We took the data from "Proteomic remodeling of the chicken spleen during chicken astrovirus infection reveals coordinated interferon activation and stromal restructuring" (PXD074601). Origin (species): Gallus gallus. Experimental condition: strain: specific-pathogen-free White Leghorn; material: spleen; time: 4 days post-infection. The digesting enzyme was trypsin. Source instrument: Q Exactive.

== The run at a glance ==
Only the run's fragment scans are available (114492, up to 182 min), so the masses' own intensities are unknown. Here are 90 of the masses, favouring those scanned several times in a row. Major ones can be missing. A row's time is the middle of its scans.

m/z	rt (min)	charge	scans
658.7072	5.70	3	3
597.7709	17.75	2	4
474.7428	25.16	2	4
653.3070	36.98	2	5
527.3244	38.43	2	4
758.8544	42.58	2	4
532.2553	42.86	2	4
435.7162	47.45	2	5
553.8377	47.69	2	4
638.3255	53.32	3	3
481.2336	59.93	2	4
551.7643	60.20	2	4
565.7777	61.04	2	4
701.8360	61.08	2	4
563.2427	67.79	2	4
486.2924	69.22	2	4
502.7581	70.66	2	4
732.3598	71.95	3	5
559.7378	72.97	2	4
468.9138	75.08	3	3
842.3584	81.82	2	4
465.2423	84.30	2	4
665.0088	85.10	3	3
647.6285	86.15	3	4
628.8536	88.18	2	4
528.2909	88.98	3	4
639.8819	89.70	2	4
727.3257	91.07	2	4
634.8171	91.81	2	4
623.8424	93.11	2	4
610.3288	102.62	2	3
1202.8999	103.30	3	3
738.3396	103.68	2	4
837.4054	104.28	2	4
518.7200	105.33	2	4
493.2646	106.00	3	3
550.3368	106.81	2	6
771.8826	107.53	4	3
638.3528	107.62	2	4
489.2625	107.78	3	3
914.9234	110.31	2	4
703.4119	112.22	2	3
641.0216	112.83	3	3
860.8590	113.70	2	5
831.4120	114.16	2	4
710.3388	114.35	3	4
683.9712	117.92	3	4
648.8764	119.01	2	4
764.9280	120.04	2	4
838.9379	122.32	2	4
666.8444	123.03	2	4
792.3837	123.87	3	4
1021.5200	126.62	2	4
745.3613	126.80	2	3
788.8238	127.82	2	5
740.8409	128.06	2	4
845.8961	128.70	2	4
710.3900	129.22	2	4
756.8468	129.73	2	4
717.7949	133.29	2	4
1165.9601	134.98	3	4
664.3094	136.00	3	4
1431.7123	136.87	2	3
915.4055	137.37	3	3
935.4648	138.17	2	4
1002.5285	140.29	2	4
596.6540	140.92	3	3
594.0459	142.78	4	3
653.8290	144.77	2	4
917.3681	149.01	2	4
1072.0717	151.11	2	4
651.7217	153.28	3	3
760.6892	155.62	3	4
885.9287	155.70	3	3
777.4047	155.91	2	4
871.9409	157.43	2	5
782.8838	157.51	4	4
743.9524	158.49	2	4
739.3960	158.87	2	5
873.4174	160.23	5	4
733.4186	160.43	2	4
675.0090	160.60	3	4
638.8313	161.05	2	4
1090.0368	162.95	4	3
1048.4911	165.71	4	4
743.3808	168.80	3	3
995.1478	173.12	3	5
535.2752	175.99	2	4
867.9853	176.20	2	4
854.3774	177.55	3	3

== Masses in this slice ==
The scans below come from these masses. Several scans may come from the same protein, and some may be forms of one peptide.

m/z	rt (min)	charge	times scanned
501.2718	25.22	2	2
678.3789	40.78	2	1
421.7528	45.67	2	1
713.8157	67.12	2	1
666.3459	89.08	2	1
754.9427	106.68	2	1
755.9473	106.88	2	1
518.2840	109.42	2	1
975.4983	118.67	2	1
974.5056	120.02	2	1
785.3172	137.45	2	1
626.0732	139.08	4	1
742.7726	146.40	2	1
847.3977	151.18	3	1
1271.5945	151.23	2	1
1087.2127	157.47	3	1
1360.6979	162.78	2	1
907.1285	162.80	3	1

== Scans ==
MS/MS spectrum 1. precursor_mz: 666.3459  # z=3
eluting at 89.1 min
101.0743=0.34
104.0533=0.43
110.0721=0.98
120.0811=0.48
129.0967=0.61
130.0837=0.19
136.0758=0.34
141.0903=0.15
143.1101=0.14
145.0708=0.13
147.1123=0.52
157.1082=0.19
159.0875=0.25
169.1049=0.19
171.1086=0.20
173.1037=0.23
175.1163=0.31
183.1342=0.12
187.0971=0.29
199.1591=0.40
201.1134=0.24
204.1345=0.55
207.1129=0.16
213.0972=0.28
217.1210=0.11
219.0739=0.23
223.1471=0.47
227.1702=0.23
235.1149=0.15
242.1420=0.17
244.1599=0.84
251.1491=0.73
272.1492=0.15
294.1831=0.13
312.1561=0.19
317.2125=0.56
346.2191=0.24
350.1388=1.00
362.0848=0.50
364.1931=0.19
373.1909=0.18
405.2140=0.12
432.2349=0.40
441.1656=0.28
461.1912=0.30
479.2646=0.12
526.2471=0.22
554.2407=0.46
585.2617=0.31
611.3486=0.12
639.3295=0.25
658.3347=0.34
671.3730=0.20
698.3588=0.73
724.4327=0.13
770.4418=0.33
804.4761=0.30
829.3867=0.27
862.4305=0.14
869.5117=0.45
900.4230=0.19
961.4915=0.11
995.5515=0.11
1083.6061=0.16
Peptide matches: {"SREPDLMATN[Deamidated]GVIHVIDK at M+1": "leaning, 70%"}
Protein: Periostin (POSTN, A0A3Q2U321), if the peptide is right
Ions assigned:
147.1123 y1
611.3486 y5
724.4327 y6
995.5515 y9
187.0971 b3^2
585.2617 b5
829.3867 b7
900.4230 b8
130.0837 y1-NH3
104.0533 Imm-M
110.0721 Imm-H

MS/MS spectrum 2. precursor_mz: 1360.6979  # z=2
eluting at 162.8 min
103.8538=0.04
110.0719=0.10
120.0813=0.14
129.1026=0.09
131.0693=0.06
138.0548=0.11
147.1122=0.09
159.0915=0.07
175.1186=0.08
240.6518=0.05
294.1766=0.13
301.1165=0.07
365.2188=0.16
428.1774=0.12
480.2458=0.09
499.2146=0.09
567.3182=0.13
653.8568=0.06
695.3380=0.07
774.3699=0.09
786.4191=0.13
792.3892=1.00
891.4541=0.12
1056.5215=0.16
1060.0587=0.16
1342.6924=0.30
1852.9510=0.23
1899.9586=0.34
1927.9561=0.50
Peptide matches: {"AADLDDVLSRPGAWTLFVPTNDAFK at M+1": "fairly confident, 90%"}
Protein: Periostin (POSTN, A0A3Q2U321)
Ions assigned:
147.1122 y1
294.1766 y2
365.2188 y3
480.2458 y4
695.3380 y6
792.3892 y7
891.4541 y8
1060.0587 y19^2
1056.5215 b10
1927.9561 b18
129.1026 y1-H2O
774.3699 y7-H2O
428.1774 internal-PTND
499.2146 internal-PTNDA
120.0813 Imm-F
159.0915 Imm-W

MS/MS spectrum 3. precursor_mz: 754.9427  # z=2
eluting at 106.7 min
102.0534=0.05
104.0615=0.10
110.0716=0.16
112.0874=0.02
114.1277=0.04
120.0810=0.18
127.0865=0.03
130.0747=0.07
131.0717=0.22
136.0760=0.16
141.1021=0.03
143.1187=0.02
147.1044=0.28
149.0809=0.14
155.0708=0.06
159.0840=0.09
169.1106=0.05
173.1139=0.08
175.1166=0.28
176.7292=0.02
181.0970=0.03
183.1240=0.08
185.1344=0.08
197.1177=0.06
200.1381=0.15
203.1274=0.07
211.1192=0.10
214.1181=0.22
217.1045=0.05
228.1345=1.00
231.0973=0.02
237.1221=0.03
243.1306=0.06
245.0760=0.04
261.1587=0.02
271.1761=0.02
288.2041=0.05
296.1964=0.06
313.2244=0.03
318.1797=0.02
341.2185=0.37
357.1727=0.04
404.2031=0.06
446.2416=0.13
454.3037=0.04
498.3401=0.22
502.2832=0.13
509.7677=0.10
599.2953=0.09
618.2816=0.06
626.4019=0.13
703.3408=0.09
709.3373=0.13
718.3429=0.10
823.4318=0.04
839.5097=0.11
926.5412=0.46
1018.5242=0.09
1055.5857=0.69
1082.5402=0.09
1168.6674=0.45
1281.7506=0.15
Peptide matches: {"INIIESNVQPIIR": "confident, 99%"}
Protein: Periostin (POSTN, A0A3Q2U321)
Ions assigned:
175.1166 y1
288.2041 y2
498.3401 y4
626.4019 y5
839.5097 y7
926.5412 y8
1055.5857 y9
1168.6674 y10
1281.7506 y11
228.1345 b2
341.2185 b3
454.3037 b4
271.1761 y2-NH3
200.1381 a2
313.2244 a3
214.1181 internal-NV
112.0874 Imm-R-NH3

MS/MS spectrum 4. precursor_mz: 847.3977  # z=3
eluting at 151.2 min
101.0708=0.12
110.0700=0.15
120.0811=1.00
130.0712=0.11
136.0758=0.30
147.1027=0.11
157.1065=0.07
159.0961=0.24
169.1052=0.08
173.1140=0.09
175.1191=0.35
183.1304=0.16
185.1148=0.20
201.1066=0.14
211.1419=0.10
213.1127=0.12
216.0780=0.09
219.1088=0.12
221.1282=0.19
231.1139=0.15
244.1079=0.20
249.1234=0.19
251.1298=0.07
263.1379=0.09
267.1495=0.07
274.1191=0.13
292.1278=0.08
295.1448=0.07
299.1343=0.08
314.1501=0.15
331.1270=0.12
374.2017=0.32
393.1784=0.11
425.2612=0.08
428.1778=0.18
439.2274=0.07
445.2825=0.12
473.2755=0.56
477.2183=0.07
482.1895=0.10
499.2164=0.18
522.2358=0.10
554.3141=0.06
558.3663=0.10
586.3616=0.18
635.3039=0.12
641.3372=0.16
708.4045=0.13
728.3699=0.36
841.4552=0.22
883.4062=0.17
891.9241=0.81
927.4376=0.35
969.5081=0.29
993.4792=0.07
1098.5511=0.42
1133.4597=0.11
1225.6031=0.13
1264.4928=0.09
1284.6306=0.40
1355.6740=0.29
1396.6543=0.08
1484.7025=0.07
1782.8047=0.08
Peptide matches: {"GSFTFFAPSNEAWEQLSSEIHR": "confident, 99%"}
Protein: Periostin (POSTN, A0A3Q2U321)
Ions assigned:
175.1191 y1
425.2612 y3
554.3141 y4
641.3372 y5
728.3699 y6
841.4552 y7
969.5081 y8
1098.5511 y9
1284.6306 y10
1355.6740 y11
1484.7025 y12
891.9241 y15^2
927.4376 y16^2
292.1278 b3
393.1784 b4
157.1065 y1-H2O
883.4062 y15-NH3^2
274.1191 b3-H2O
522.2358 b5-H2O
221.1282 internal-FT-CO
231.1139 internal-FT-H2O
249.1234 internal-FT
267.1495 internal-FF-CO
295.1448 internal-FF
299.1343 internal-PSN
331.1270 internal-SNE
428.1778 internal-PSNE
499.2164 internal-PSNEA
101.0708 Imm-Q
110.0700 Imm-H
120.0811 Imm-F

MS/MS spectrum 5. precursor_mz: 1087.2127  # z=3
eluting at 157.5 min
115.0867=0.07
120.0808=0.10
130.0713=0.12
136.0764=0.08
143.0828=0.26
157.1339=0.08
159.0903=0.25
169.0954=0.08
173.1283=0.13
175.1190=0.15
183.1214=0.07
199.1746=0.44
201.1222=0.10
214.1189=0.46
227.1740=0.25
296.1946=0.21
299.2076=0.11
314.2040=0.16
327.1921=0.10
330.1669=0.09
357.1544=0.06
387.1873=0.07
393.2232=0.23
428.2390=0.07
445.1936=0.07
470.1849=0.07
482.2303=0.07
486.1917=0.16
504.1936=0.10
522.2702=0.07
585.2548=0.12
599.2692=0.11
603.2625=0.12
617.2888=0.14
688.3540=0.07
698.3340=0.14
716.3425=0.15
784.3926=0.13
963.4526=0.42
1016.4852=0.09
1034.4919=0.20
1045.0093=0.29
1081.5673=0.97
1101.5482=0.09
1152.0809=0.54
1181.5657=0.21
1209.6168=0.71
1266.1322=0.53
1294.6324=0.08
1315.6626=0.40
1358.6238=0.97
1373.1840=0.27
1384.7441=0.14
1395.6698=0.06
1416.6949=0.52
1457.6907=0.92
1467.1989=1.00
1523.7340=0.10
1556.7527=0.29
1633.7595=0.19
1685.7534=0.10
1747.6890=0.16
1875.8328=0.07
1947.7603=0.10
Peptide matches: {"AAAITSDVLDTLGRPGYYTLFAPTNEAFER": "confident, 99%"}
Protein: Periostin (POSTN, A0A3Q2U321)
Ions assigned:
175.1190 y1
522.2702 y4
963.4526 y8
482.2303 y8^2
1034.4919 y9
1181.5657 y10
1294.6324 y11
1395.6698 y12
1016.4852 y17^2
1045.0093 y18^2
1101.5482 y19^2
1152.0809 y20^2
1266.1322 y22^2
1315.6626 y23^2
1373.1840 y24^2
1416.6949 y25^2
1467.1989 y26^2
1523.7340 y27^2
143.0828 b2
214.1189 b3
1384.7441 b14
115.0867 a2
169.0954 internal-AP
330.1669 internal-LDT
120.0808 Imm-F
136.0764 Imm-Y
Another precursor seems to contribute: LSADTEVVC[Methylthio]GAPSIYLDFAR (2+), giving b2 201.1222, b4 387.1873, y3 393.2232, b7 716.3425, y9 1081.5673, y12 1358.6238, y13 1457.6907, y14 1556.7527

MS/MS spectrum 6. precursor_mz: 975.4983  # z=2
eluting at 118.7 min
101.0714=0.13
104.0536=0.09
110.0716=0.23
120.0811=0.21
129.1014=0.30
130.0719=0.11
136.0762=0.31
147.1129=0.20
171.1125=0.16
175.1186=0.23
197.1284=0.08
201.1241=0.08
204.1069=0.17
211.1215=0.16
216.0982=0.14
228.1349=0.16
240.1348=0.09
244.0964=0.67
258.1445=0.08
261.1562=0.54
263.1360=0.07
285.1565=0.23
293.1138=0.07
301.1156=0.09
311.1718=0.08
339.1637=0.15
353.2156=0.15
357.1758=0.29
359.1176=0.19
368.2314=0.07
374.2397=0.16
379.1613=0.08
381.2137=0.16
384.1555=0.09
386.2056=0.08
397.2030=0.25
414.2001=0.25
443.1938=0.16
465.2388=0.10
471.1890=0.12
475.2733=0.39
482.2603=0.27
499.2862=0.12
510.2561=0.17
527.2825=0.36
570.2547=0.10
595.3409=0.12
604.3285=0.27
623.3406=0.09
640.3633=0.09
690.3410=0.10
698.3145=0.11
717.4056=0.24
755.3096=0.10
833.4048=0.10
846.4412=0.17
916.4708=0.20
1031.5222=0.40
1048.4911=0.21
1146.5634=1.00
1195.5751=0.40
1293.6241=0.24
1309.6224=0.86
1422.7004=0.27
Peptide matches: {"IGLNELYN[Deamidated]GQELETIGGK at M+1": "fairly confident, 90%"}
Protein: Periostin (POSTN, A0A3Q2U321)
Ions assigned:
147.1129 y1
261.1562 y3
374.2397 y4
604.3285 y6
717.4056 y7
846.4412 y8
1031.5222 y10
1146.5634 y11
1309.6224 y12
1422.7004 y13
833.4048 y15^2
171.1125 b2
527.2825 b5
640.3633 b6
129.1014 y1-H2O
381.2137 b4-NH3
510.2561 b5-NH3
623.3406 b6-NH3
499.2862 a5
228.1349 internal-LN
285.1565 internal-GLN
301.1156 internal-N[Deamidated]GQ
339.1637 internal-LNE-H2O
357.1758 internal-LNE
414.2001 internal-GLNE
101.0714 Imm-Q
136.0762 Imm-Y

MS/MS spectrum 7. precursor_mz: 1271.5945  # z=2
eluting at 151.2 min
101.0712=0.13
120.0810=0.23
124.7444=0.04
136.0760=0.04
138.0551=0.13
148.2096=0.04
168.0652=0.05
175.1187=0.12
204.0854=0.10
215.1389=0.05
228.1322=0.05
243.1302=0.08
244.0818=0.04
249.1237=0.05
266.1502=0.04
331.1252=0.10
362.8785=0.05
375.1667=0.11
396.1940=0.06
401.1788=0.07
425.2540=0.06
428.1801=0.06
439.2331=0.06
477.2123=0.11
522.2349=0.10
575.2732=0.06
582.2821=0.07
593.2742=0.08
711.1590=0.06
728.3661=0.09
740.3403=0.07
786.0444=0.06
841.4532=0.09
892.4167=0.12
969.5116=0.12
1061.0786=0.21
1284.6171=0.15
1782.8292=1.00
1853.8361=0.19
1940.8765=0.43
Peptide matches: {"GSFTFFAPSNEAWEQLSSEIHR at M+2": "fairly confident, 90%"}
Protein: Periostin (POSTN, A0A3Q2U321)
Ions assigned:
175.1187 y1
425.2540 y3
728.3661 y6
841.4532 y7
969.5116 y8
1284.6171 y10
1782.8292 y15
375.1667 b4-H2O
522.2349 b5-H2O
740.3403 b7-H2O
249.1237 internal-FT
331.1252 internal-SNE
101.0712 Imm-Q
120.0810 Imm-F

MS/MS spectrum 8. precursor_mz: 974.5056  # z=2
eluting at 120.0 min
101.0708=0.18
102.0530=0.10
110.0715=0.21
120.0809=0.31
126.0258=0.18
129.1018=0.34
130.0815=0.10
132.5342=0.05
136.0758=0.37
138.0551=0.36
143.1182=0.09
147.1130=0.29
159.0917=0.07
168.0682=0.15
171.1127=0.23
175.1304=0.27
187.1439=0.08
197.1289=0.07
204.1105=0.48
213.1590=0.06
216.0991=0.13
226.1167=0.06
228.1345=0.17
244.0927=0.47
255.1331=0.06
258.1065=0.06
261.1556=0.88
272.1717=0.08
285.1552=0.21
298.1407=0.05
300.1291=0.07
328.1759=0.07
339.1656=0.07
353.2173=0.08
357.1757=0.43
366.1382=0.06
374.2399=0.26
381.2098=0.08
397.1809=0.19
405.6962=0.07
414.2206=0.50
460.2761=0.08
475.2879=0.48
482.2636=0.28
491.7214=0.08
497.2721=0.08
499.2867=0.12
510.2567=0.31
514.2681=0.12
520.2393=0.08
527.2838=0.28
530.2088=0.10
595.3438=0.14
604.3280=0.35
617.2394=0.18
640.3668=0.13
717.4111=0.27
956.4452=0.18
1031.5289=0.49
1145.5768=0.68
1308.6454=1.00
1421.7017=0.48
Peptide matches: {"IGLNELYNGQELETIGGK": "confident, 99%"}
Protein: Periostin (POSTN, A0A3Q2U321)
Ions assigned:
147.1130 y1
261.1556 y3
374.2399 y4
475.2879 y5
604.3280 y6
717.4111 y7
1031.5289 y10
1145.5768 y11
1308.6454 y12
171.1127 b2
527.2838 b5
640.3668 b6
129.1018 y1-H2O
381.2098 b4-NH3
510.2567 b5-NH3
143.1182 a2
499.2867 a5
216.0991 internal-NE-CO
228.1345 internal-LN
244.0927 internal-NE
258.1065 internal-QE
285.1552 internal-GLN
300.1291 internal-NGQ
339.1656 internal-LNE-H2O
357.1757 internal-LNE
520.2393 internal-NELY
101.0708 Imm-Q
136.0758 Imm-Y

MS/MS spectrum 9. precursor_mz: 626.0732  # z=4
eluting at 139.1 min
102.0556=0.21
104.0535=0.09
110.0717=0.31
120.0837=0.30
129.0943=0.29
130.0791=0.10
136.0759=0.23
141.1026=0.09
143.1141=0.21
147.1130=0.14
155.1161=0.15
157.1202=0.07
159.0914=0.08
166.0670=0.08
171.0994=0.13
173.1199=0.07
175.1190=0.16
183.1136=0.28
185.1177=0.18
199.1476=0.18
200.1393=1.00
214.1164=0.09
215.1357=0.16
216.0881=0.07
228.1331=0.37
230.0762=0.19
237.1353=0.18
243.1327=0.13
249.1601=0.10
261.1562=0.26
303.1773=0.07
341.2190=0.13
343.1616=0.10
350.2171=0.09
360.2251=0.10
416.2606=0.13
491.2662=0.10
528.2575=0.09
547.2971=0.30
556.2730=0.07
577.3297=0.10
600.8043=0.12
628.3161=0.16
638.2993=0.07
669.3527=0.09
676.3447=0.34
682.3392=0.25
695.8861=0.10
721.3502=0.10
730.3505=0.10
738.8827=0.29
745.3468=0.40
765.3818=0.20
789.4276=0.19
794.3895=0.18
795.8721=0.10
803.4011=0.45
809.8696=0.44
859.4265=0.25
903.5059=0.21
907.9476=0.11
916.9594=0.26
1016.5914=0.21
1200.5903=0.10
Peptide matches: {"NLIDNVNIELYNALHHHMVNK": "confident, 99%"}
Protein: Periostin (POSTN, A0A3Q2U321)
Ions assigned:
147.1130 y1
261.1562 y2
360.2251 y3
491.2662 y4
628.3161 y5
765.3818 y6
1200.5903 y10
600.8043 y10^2
682.3392 y11^2
738.8827 y12^2
803.4011 y13^2
916.9594 y15^2
228.1331 b2
341.2190 b3
669.3527 b6
794.3895 y13-H2O^2
907.9476 y15-H2O^2
200.1393 a2
214.1164 internal-NV
230.0762 internal-DN
243.1327 internal-IE
343.1616 internal-IDN
102.0556 Imm-E
104.0535 Imm-M
110.0717 Imm-H
136.0759 Imm-Y

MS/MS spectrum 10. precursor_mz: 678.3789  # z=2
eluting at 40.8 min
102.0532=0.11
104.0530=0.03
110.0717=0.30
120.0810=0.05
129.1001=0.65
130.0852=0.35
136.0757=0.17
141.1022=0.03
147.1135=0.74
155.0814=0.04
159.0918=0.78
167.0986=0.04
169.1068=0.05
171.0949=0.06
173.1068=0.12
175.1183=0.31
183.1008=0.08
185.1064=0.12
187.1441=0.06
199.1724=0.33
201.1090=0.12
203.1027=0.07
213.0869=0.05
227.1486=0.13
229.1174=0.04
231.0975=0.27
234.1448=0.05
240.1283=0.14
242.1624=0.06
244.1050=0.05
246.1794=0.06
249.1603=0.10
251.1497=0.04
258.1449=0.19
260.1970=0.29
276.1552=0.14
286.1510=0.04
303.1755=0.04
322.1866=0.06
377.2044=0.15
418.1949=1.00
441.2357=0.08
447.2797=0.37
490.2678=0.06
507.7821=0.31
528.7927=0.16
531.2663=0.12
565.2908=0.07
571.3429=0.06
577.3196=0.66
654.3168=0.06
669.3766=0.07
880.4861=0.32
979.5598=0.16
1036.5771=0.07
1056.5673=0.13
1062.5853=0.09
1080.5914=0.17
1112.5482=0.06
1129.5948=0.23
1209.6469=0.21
Peptide matches: {"IIDGRPVEVTEK": "leaning, 80%"}
Protein: Periostin (POSTN, A0A3Q2U321), if the peptide is right
Ions assigned:
147.1135 y1
276.1552 y2
377.2044 y3
507.7821 y9^2
1129.5948 y10
565.2908 y10^2
880.4861 b8
979.5598 b9
1080.5914 b10
1209.6469 b11
130.0852 y1-NH3
258.1449 y2-H2O
1112.5482 y10-NH3
1062.5853 b10-H2O
669.3766 p-H2O^2

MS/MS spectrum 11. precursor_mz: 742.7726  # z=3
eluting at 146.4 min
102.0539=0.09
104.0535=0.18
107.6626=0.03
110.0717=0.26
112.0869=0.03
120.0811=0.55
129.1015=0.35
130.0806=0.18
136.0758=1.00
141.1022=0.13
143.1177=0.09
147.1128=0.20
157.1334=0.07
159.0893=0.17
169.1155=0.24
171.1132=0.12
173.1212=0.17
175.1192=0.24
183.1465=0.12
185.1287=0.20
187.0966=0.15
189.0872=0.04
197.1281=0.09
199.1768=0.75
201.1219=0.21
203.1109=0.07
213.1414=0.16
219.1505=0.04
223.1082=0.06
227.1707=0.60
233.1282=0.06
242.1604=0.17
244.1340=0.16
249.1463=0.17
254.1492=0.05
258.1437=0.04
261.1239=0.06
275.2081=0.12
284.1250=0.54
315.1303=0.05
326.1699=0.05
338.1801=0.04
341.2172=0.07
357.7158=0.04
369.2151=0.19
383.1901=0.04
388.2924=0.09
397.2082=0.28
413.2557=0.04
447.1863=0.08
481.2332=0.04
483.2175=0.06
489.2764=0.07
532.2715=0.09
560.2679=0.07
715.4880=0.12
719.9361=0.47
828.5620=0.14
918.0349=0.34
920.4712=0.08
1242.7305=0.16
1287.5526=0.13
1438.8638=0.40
Peptide matches: {"LLYPADLPVGNDQLLTILKK at M+2": "fairly confident, 90%"}
Protein: Periostin (POSTN, A0A3Q2U321)
Ions assigned:
147.1128 y1
275.2081 y2
388.2924 y3
1438.8638 y13
719.9361 y13^2
918.0349 y17^2
129.1015 y1-H2O
254.1492 internal-PVG
284.1250 internal-PAD
326.1699 internal-DLP
397.2082 internal-PADL
447.1863 internal-YPAD
483.2175 internal-PVGND
136.0758 Imm-Y

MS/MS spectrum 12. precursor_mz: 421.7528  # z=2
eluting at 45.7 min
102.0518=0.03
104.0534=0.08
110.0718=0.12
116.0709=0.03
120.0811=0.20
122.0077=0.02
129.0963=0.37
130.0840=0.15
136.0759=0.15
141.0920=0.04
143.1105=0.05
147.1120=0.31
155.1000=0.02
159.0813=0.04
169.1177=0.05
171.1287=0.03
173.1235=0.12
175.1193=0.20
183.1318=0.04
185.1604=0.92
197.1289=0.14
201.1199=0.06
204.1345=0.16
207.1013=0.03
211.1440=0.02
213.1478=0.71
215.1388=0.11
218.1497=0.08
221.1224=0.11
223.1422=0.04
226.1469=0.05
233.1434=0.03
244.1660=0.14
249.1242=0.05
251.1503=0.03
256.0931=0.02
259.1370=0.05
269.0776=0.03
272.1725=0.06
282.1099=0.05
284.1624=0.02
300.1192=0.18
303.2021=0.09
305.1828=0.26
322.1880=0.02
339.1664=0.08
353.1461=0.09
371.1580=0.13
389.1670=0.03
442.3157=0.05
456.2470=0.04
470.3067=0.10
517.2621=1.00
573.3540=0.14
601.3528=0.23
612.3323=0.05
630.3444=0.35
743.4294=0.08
Peptide matches: {"VLIPDSAK": "confident, 99%"}
Protein: Periostin (POSTN, A0A3Q2U321)
Ions assigned:
147.1120 y1
218.1497 y2
305.1828 y3
517.2621 y5
259.1370 y5^2
630.3444 y6
743.4294 y7
130.0840 y1-NH3
201.1199 y2-NH3
612.3323 y6-H2O
282.1099 internal-PDS-H2O
300.1192 internal-PDS
371.1580 internal-PDSA

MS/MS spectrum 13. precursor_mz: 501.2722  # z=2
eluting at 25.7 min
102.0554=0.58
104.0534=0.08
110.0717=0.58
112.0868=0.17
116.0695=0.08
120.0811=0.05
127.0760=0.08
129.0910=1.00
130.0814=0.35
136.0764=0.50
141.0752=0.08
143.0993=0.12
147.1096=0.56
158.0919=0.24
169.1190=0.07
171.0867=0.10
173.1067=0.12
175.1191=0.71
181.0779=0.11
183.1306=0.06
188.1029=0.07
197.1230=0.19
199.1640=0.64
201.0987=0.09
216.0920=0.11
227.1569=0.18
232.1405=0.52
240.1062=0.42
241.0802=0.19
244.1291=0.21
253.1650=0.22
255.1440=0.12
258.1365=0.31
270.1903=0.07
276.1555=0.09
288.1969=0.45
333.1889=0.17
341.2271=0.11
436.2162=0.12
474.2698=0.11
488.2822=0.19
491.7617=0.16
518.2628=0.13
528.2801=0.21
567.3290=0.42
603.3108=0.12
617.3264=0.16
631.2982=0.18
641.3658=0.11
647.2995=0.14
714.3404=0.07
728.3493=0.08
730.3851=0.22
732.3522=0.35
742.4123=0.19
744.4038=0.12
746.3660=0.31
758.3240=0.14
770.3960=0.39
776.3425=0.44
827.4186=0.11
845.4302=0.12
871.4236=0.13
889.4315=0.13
Peptide matches: {"LREEIEGR": "confident, 99%"}
Protein: Periostin (POSTN, A0A3Q2U321)
Ions assigned:
175.1191 y1
232.1405 y2
474.2698 y4
603.3108 y5
732.3522 y6
270.1903 b2
528.2801 b4
641.3658 b5
770.3960 b6
827.4186 b7
158.0919 y1-NH3
714.3404 y6-H2O
871.4236 y7-NH3
436.2162 y7-NH3^2
253.1650 b2-NH3
742.4123 a6
102.0554 Imm-E
112.0868 Imm-R-NH3

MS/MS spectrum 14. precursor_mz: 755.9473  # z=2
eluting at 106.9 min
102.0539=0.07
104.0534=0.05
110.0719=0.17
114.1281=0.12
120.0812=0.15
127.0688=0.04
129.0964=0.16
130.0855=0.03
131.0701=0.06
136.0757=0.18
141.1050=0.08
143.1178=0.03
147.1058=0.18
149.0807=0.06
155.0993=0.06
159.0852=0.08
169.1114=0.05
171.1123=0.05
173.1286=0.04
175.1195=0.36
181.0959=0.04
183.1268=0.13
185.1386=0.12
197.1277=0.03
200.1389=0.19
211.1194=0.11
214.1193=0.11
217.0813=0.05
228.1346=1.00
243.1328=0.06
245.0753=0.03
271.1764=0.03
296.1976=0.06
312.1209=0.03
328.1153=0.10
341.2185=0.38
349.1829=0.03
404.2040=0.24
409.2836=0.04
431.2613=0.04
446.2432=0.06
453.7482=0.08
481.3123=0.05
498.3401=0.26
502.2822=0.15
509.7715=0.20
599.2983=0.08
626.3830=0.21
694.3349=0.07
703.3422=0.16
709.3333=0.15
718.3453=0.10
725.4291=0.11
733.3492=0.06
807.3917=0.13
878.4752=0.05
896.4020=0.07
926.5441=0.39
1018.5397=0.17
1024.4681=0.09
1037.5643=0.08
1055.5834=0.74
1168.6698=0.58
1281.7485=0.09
Peptide matches: {"INIIESNVQPIIR at M+2": "confident, 99%"}
Protein: Periostin (POSTN, A0A3Q2U321)
Ions assigned:
175.1195 y1
498.3401 y4
926.5441 y8
1055.5834 y9
1168.6698 y10
1281.7485 y11
228.1346 b2
341.2185 b3
271.1764 y2-NH3
481.3123 y4-NH3
200.1389 a2
214.1193 internal-NV
217.0813 internal-ES
243.1328 internal-IE
102.0539 Imm-E

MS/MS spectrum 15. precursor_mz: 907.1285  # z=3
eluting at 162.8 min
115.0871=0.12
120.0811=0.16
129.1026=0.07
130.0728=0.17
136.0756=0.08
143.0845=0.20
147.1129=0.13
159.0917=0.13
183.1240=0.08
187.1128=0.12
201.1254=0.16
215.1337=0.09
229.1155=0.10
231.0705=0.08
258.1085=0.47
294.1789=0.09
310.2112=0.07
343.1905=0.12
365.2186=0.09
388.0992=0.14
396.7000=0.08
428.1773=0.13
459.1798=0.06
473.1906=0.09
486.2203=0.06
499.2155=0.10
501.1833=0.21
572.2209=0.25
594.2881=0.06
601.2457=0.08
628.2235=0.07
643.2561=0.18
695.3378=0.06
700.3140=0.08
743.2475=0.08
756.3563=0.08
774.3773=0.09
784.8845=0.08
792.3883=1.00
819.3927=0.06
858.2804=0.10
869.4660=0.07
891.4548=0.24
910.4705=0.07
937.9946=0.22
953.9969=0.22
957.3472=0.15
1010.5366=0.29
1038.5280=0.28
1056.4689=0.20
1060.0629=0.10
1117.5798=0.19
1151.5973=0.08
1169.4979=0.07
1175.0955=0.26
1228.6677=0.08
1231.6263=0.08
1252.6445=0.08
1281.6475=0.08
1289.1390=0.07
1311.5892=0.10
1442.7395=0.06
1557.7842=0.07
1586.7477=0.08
Peptide matches: {"AADLDDVLSRPGAWTLFVPTNDAFK": "confident, 99%"}
Protein: Periostin (POSTN, A0A3Q2U321)
Ions assigned:
147.1129 y1
294.1789 y2
365.2186 y3
594.2881 y5
695.3378 y6
792.3883 y7
396.7000 y7^2
891.4548 y8
1038.5280 y9
1151.5973 y10
1252.6445 y11
910.4705 y16^2
953.9969 y17^2
1010.5366 y18^2
1060.0629 y19^2
1117.5798 y20^2
1175.0955 y21^2
1231.6263 y22^2
1289.1390 y23^2
258.1085 b3
486.2203 b5
601.2457 b6
700.3140 b7
1281.6475 b13
784.8845 b15^2
129.1026 y1-H2O
774.3773 y7-H2O
115.0871 a2
428.1773 internal-PTND
499.2155 internal-PTNDA
120.0811 Imm-F
159.0917 Imm-W

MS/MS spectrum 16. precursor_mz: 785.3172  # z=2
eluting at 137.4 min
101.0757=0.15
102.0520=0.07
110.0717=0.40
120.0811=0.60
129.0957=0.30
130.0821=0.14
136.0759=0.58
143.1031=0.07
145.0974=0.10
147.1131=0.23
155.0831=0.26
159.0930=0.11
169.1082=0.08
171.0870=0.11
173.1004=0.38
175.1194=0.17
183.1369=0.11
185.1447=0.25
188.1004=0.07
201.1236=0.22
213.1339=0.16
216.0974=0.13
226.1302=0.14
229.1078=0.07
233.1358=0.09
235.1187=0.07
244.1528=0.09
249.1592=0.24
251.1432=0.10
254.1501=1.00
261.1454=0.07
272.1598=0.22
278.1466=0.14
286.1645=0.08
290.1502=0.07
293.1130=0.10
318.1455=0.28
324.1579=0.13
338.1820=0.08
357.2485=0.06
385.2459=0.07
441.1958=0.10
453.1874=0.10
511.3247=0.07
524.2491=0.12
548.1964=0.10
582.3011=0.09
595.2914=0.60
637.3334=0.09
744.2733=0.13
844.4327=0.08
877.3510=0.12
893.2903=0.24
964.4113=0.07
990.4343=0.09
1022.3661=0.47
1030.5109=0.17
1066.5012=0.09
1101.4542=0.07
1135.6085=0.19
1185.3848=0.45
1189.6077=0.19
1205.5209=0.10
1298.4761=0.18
Peptide matches: {"ATVLYEC[Methylthio]C[Methylthio]PGYMK": "confident, 99%"}
Protein: Periostin (POSTN, A0A3Q2U321)
Ions assigned:
147.1131 y1
595.2914 y5
744.2733 y6
893.2903 y7
1185.3848 y9
1298.4761 y10
272.1598 b3
385.2459 b4
155.0831 b2-H2O
254.1501 b3-H2O
145.0974 a2
357.2485 a4
318.1455 internal-PGY
136.0759 Imm-Y

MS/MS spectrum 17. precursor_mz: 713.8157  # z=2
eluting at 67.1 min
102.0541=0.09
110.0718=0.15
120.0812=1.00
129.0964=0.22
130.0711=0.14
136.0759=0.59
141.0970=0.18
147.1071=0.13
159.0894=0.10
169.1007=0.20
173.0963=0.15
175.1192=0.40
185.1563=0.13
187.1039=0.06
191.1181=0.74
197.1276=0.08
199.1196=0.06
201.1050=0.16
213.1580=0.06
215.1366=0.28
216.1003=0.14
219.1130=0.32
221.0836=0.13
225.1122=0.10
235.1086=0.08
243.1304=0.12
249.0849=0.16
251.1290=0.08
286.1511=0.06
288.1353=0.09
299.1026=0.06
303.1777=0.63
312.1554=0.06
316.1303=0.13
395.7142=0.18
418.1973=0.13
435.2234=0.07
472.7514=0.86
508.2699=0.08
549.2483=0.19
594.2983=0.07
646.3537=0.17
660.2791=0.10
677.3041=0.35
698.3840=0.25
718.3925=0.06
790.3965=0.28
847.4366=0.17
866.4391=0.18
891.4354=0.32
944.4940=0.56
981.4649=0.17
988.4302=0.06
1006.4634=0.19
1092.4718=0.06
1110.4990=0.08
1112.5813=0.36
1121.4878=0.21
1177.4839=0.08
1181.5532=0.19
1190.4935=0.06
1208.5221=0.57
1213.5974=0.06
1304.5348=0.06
Peptide matches: {"AFSDDTLQMDQR": "confident, 99%"}
Protein: Periostin (POSTN, A0A3Q2U321)
Ions assigned:
175.1192 y1
303.1777 y2
549.2483 y4
677.3041 y5
891.4354 y7
1006.4634 y8
1121.4878 y9
1208.5221 y10
219.1130 b2
286.1511 y2-NH3
660.2791 y5-NH3
201.1050 b2-H2O
288.1353 b3-H2O
191.1181 a2
235.1086 internal-FS
120.0812 Imm-F

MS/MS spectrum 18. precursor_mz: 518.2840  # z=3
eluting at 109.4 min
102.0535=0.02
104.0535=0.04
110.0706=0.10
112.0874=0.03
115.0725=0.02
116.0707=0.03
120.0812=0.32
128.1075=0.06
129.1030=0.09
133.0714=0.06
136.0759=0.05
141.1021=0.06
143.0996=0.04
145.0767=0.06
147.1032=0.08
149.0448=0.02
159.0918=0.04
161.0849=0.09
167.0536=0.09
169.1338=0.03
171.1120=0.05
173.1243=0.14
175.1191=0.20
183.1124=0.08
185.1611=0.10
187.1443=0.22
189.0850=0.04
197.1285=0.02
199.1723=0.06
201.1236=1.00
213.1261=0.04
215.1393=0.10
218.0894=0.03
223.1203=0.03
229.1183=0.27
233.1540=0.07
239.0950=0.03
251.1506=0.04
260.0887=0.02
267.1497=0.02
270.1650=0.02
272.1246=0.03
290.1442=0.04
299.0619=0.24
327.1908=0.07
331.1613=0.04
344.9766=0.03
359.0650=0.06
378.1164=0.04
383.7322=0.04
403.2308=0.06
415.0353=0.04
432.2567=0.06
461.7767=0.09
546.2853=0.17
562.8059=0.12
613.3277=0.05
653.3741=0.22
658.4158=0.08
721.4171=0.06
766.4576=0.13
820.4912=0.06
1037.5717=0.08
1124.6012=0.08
Peptide matches: {"DIVTSN[Deamidated]GVIHLIDR": "confident, 99%"}
Protein: Periostin (POSTN, A0A3Q2U321)
Ions assigned:
175.1191 y1
290.1442 y2
403.2308 y3
653.3741 y5
327.1908 y5^2
766.4576 y6
383.7322 y6^2
461.7767 y8^2
1037.5717 y9
1124.6012 y10
562.8059 y10^2
613.3277 y11^2
229.1183 b2
201.1236 a2
189.0850 internal-TS
251.1506 internal-IH
260.0887 internal-SN[Deamidated]G
272.1246 internal-N[Deamidated]GV
110.0706 Imm-H
112.0874 Imm-R-NH3

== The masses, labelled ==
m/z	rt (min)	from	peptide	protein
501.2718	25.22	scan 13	LREEIEGR	POSTN
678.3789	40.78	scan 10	IIDGRPVEVTEK (uncertain)	POSTN, if the peptide is right
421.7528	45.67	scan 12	VLIPDSAK	POSTN
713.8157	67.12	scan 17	AFSDDTLQMDQR	POSTN
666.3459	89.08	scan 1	SREPDLMATN[Deamidated]GVIHVIDK at M+1 (uncertain)	POSTN, if the peptide is right
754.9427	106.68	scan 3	INIIESNVQPIIR	POSTN
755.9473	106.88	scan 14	INIIESNVQPIIR at M+2	POSTN
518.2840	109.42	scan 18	DIVTSN[Deamidated]GVIHLIDR	POSTN
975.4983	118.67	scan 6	IGLNELYN[Deamidated]GQELETIGGK at M+1	POSTN
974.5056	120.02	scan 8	IGLNELYNGQELETIGGK	POSTN
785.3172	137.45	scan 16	ATVLYEC[Methylthio]C[Methylthio]PGYMK	POSTN
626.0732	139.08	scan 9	NLIDNVNIELYNALHHHMVNK	POSTN
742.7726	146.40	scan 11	LLYPADLPVGNDQLLTILKK at M+2	POSTN
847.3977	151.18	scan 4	GSFTFFAPSNEAWEQLSSEIHR	POSTN
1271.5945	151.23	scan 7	GSFTFFAPSNEAWEQLSSEIHR at M+2	POSTN
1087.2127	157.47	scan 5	AAAITSDVLDTLGRPGYYTLFAPTNEAFER	POSTN
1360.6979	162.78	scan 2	AADLDDVLSRPGAWTLFVPTNDAFK at M+1	POSTN
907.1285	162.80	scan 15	AADLDDVLSRPGAWTLFVPTNDAFK	POSTN

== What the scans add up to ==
- Scans 2, 3, 4, 5, 6, 7, 8, 9, 11, 12, 13, 14, 15, 16, 17 and 18: 12 peptides of Periostin (POSTN, A0A3Q2U321). These scans cover residues 74-86, 123-173, 253-282, 351-372, 413-424, 439-456, 519-543, 628-647 and 672-684 of its 857 residues. Scans 1 and 10 may belong here too.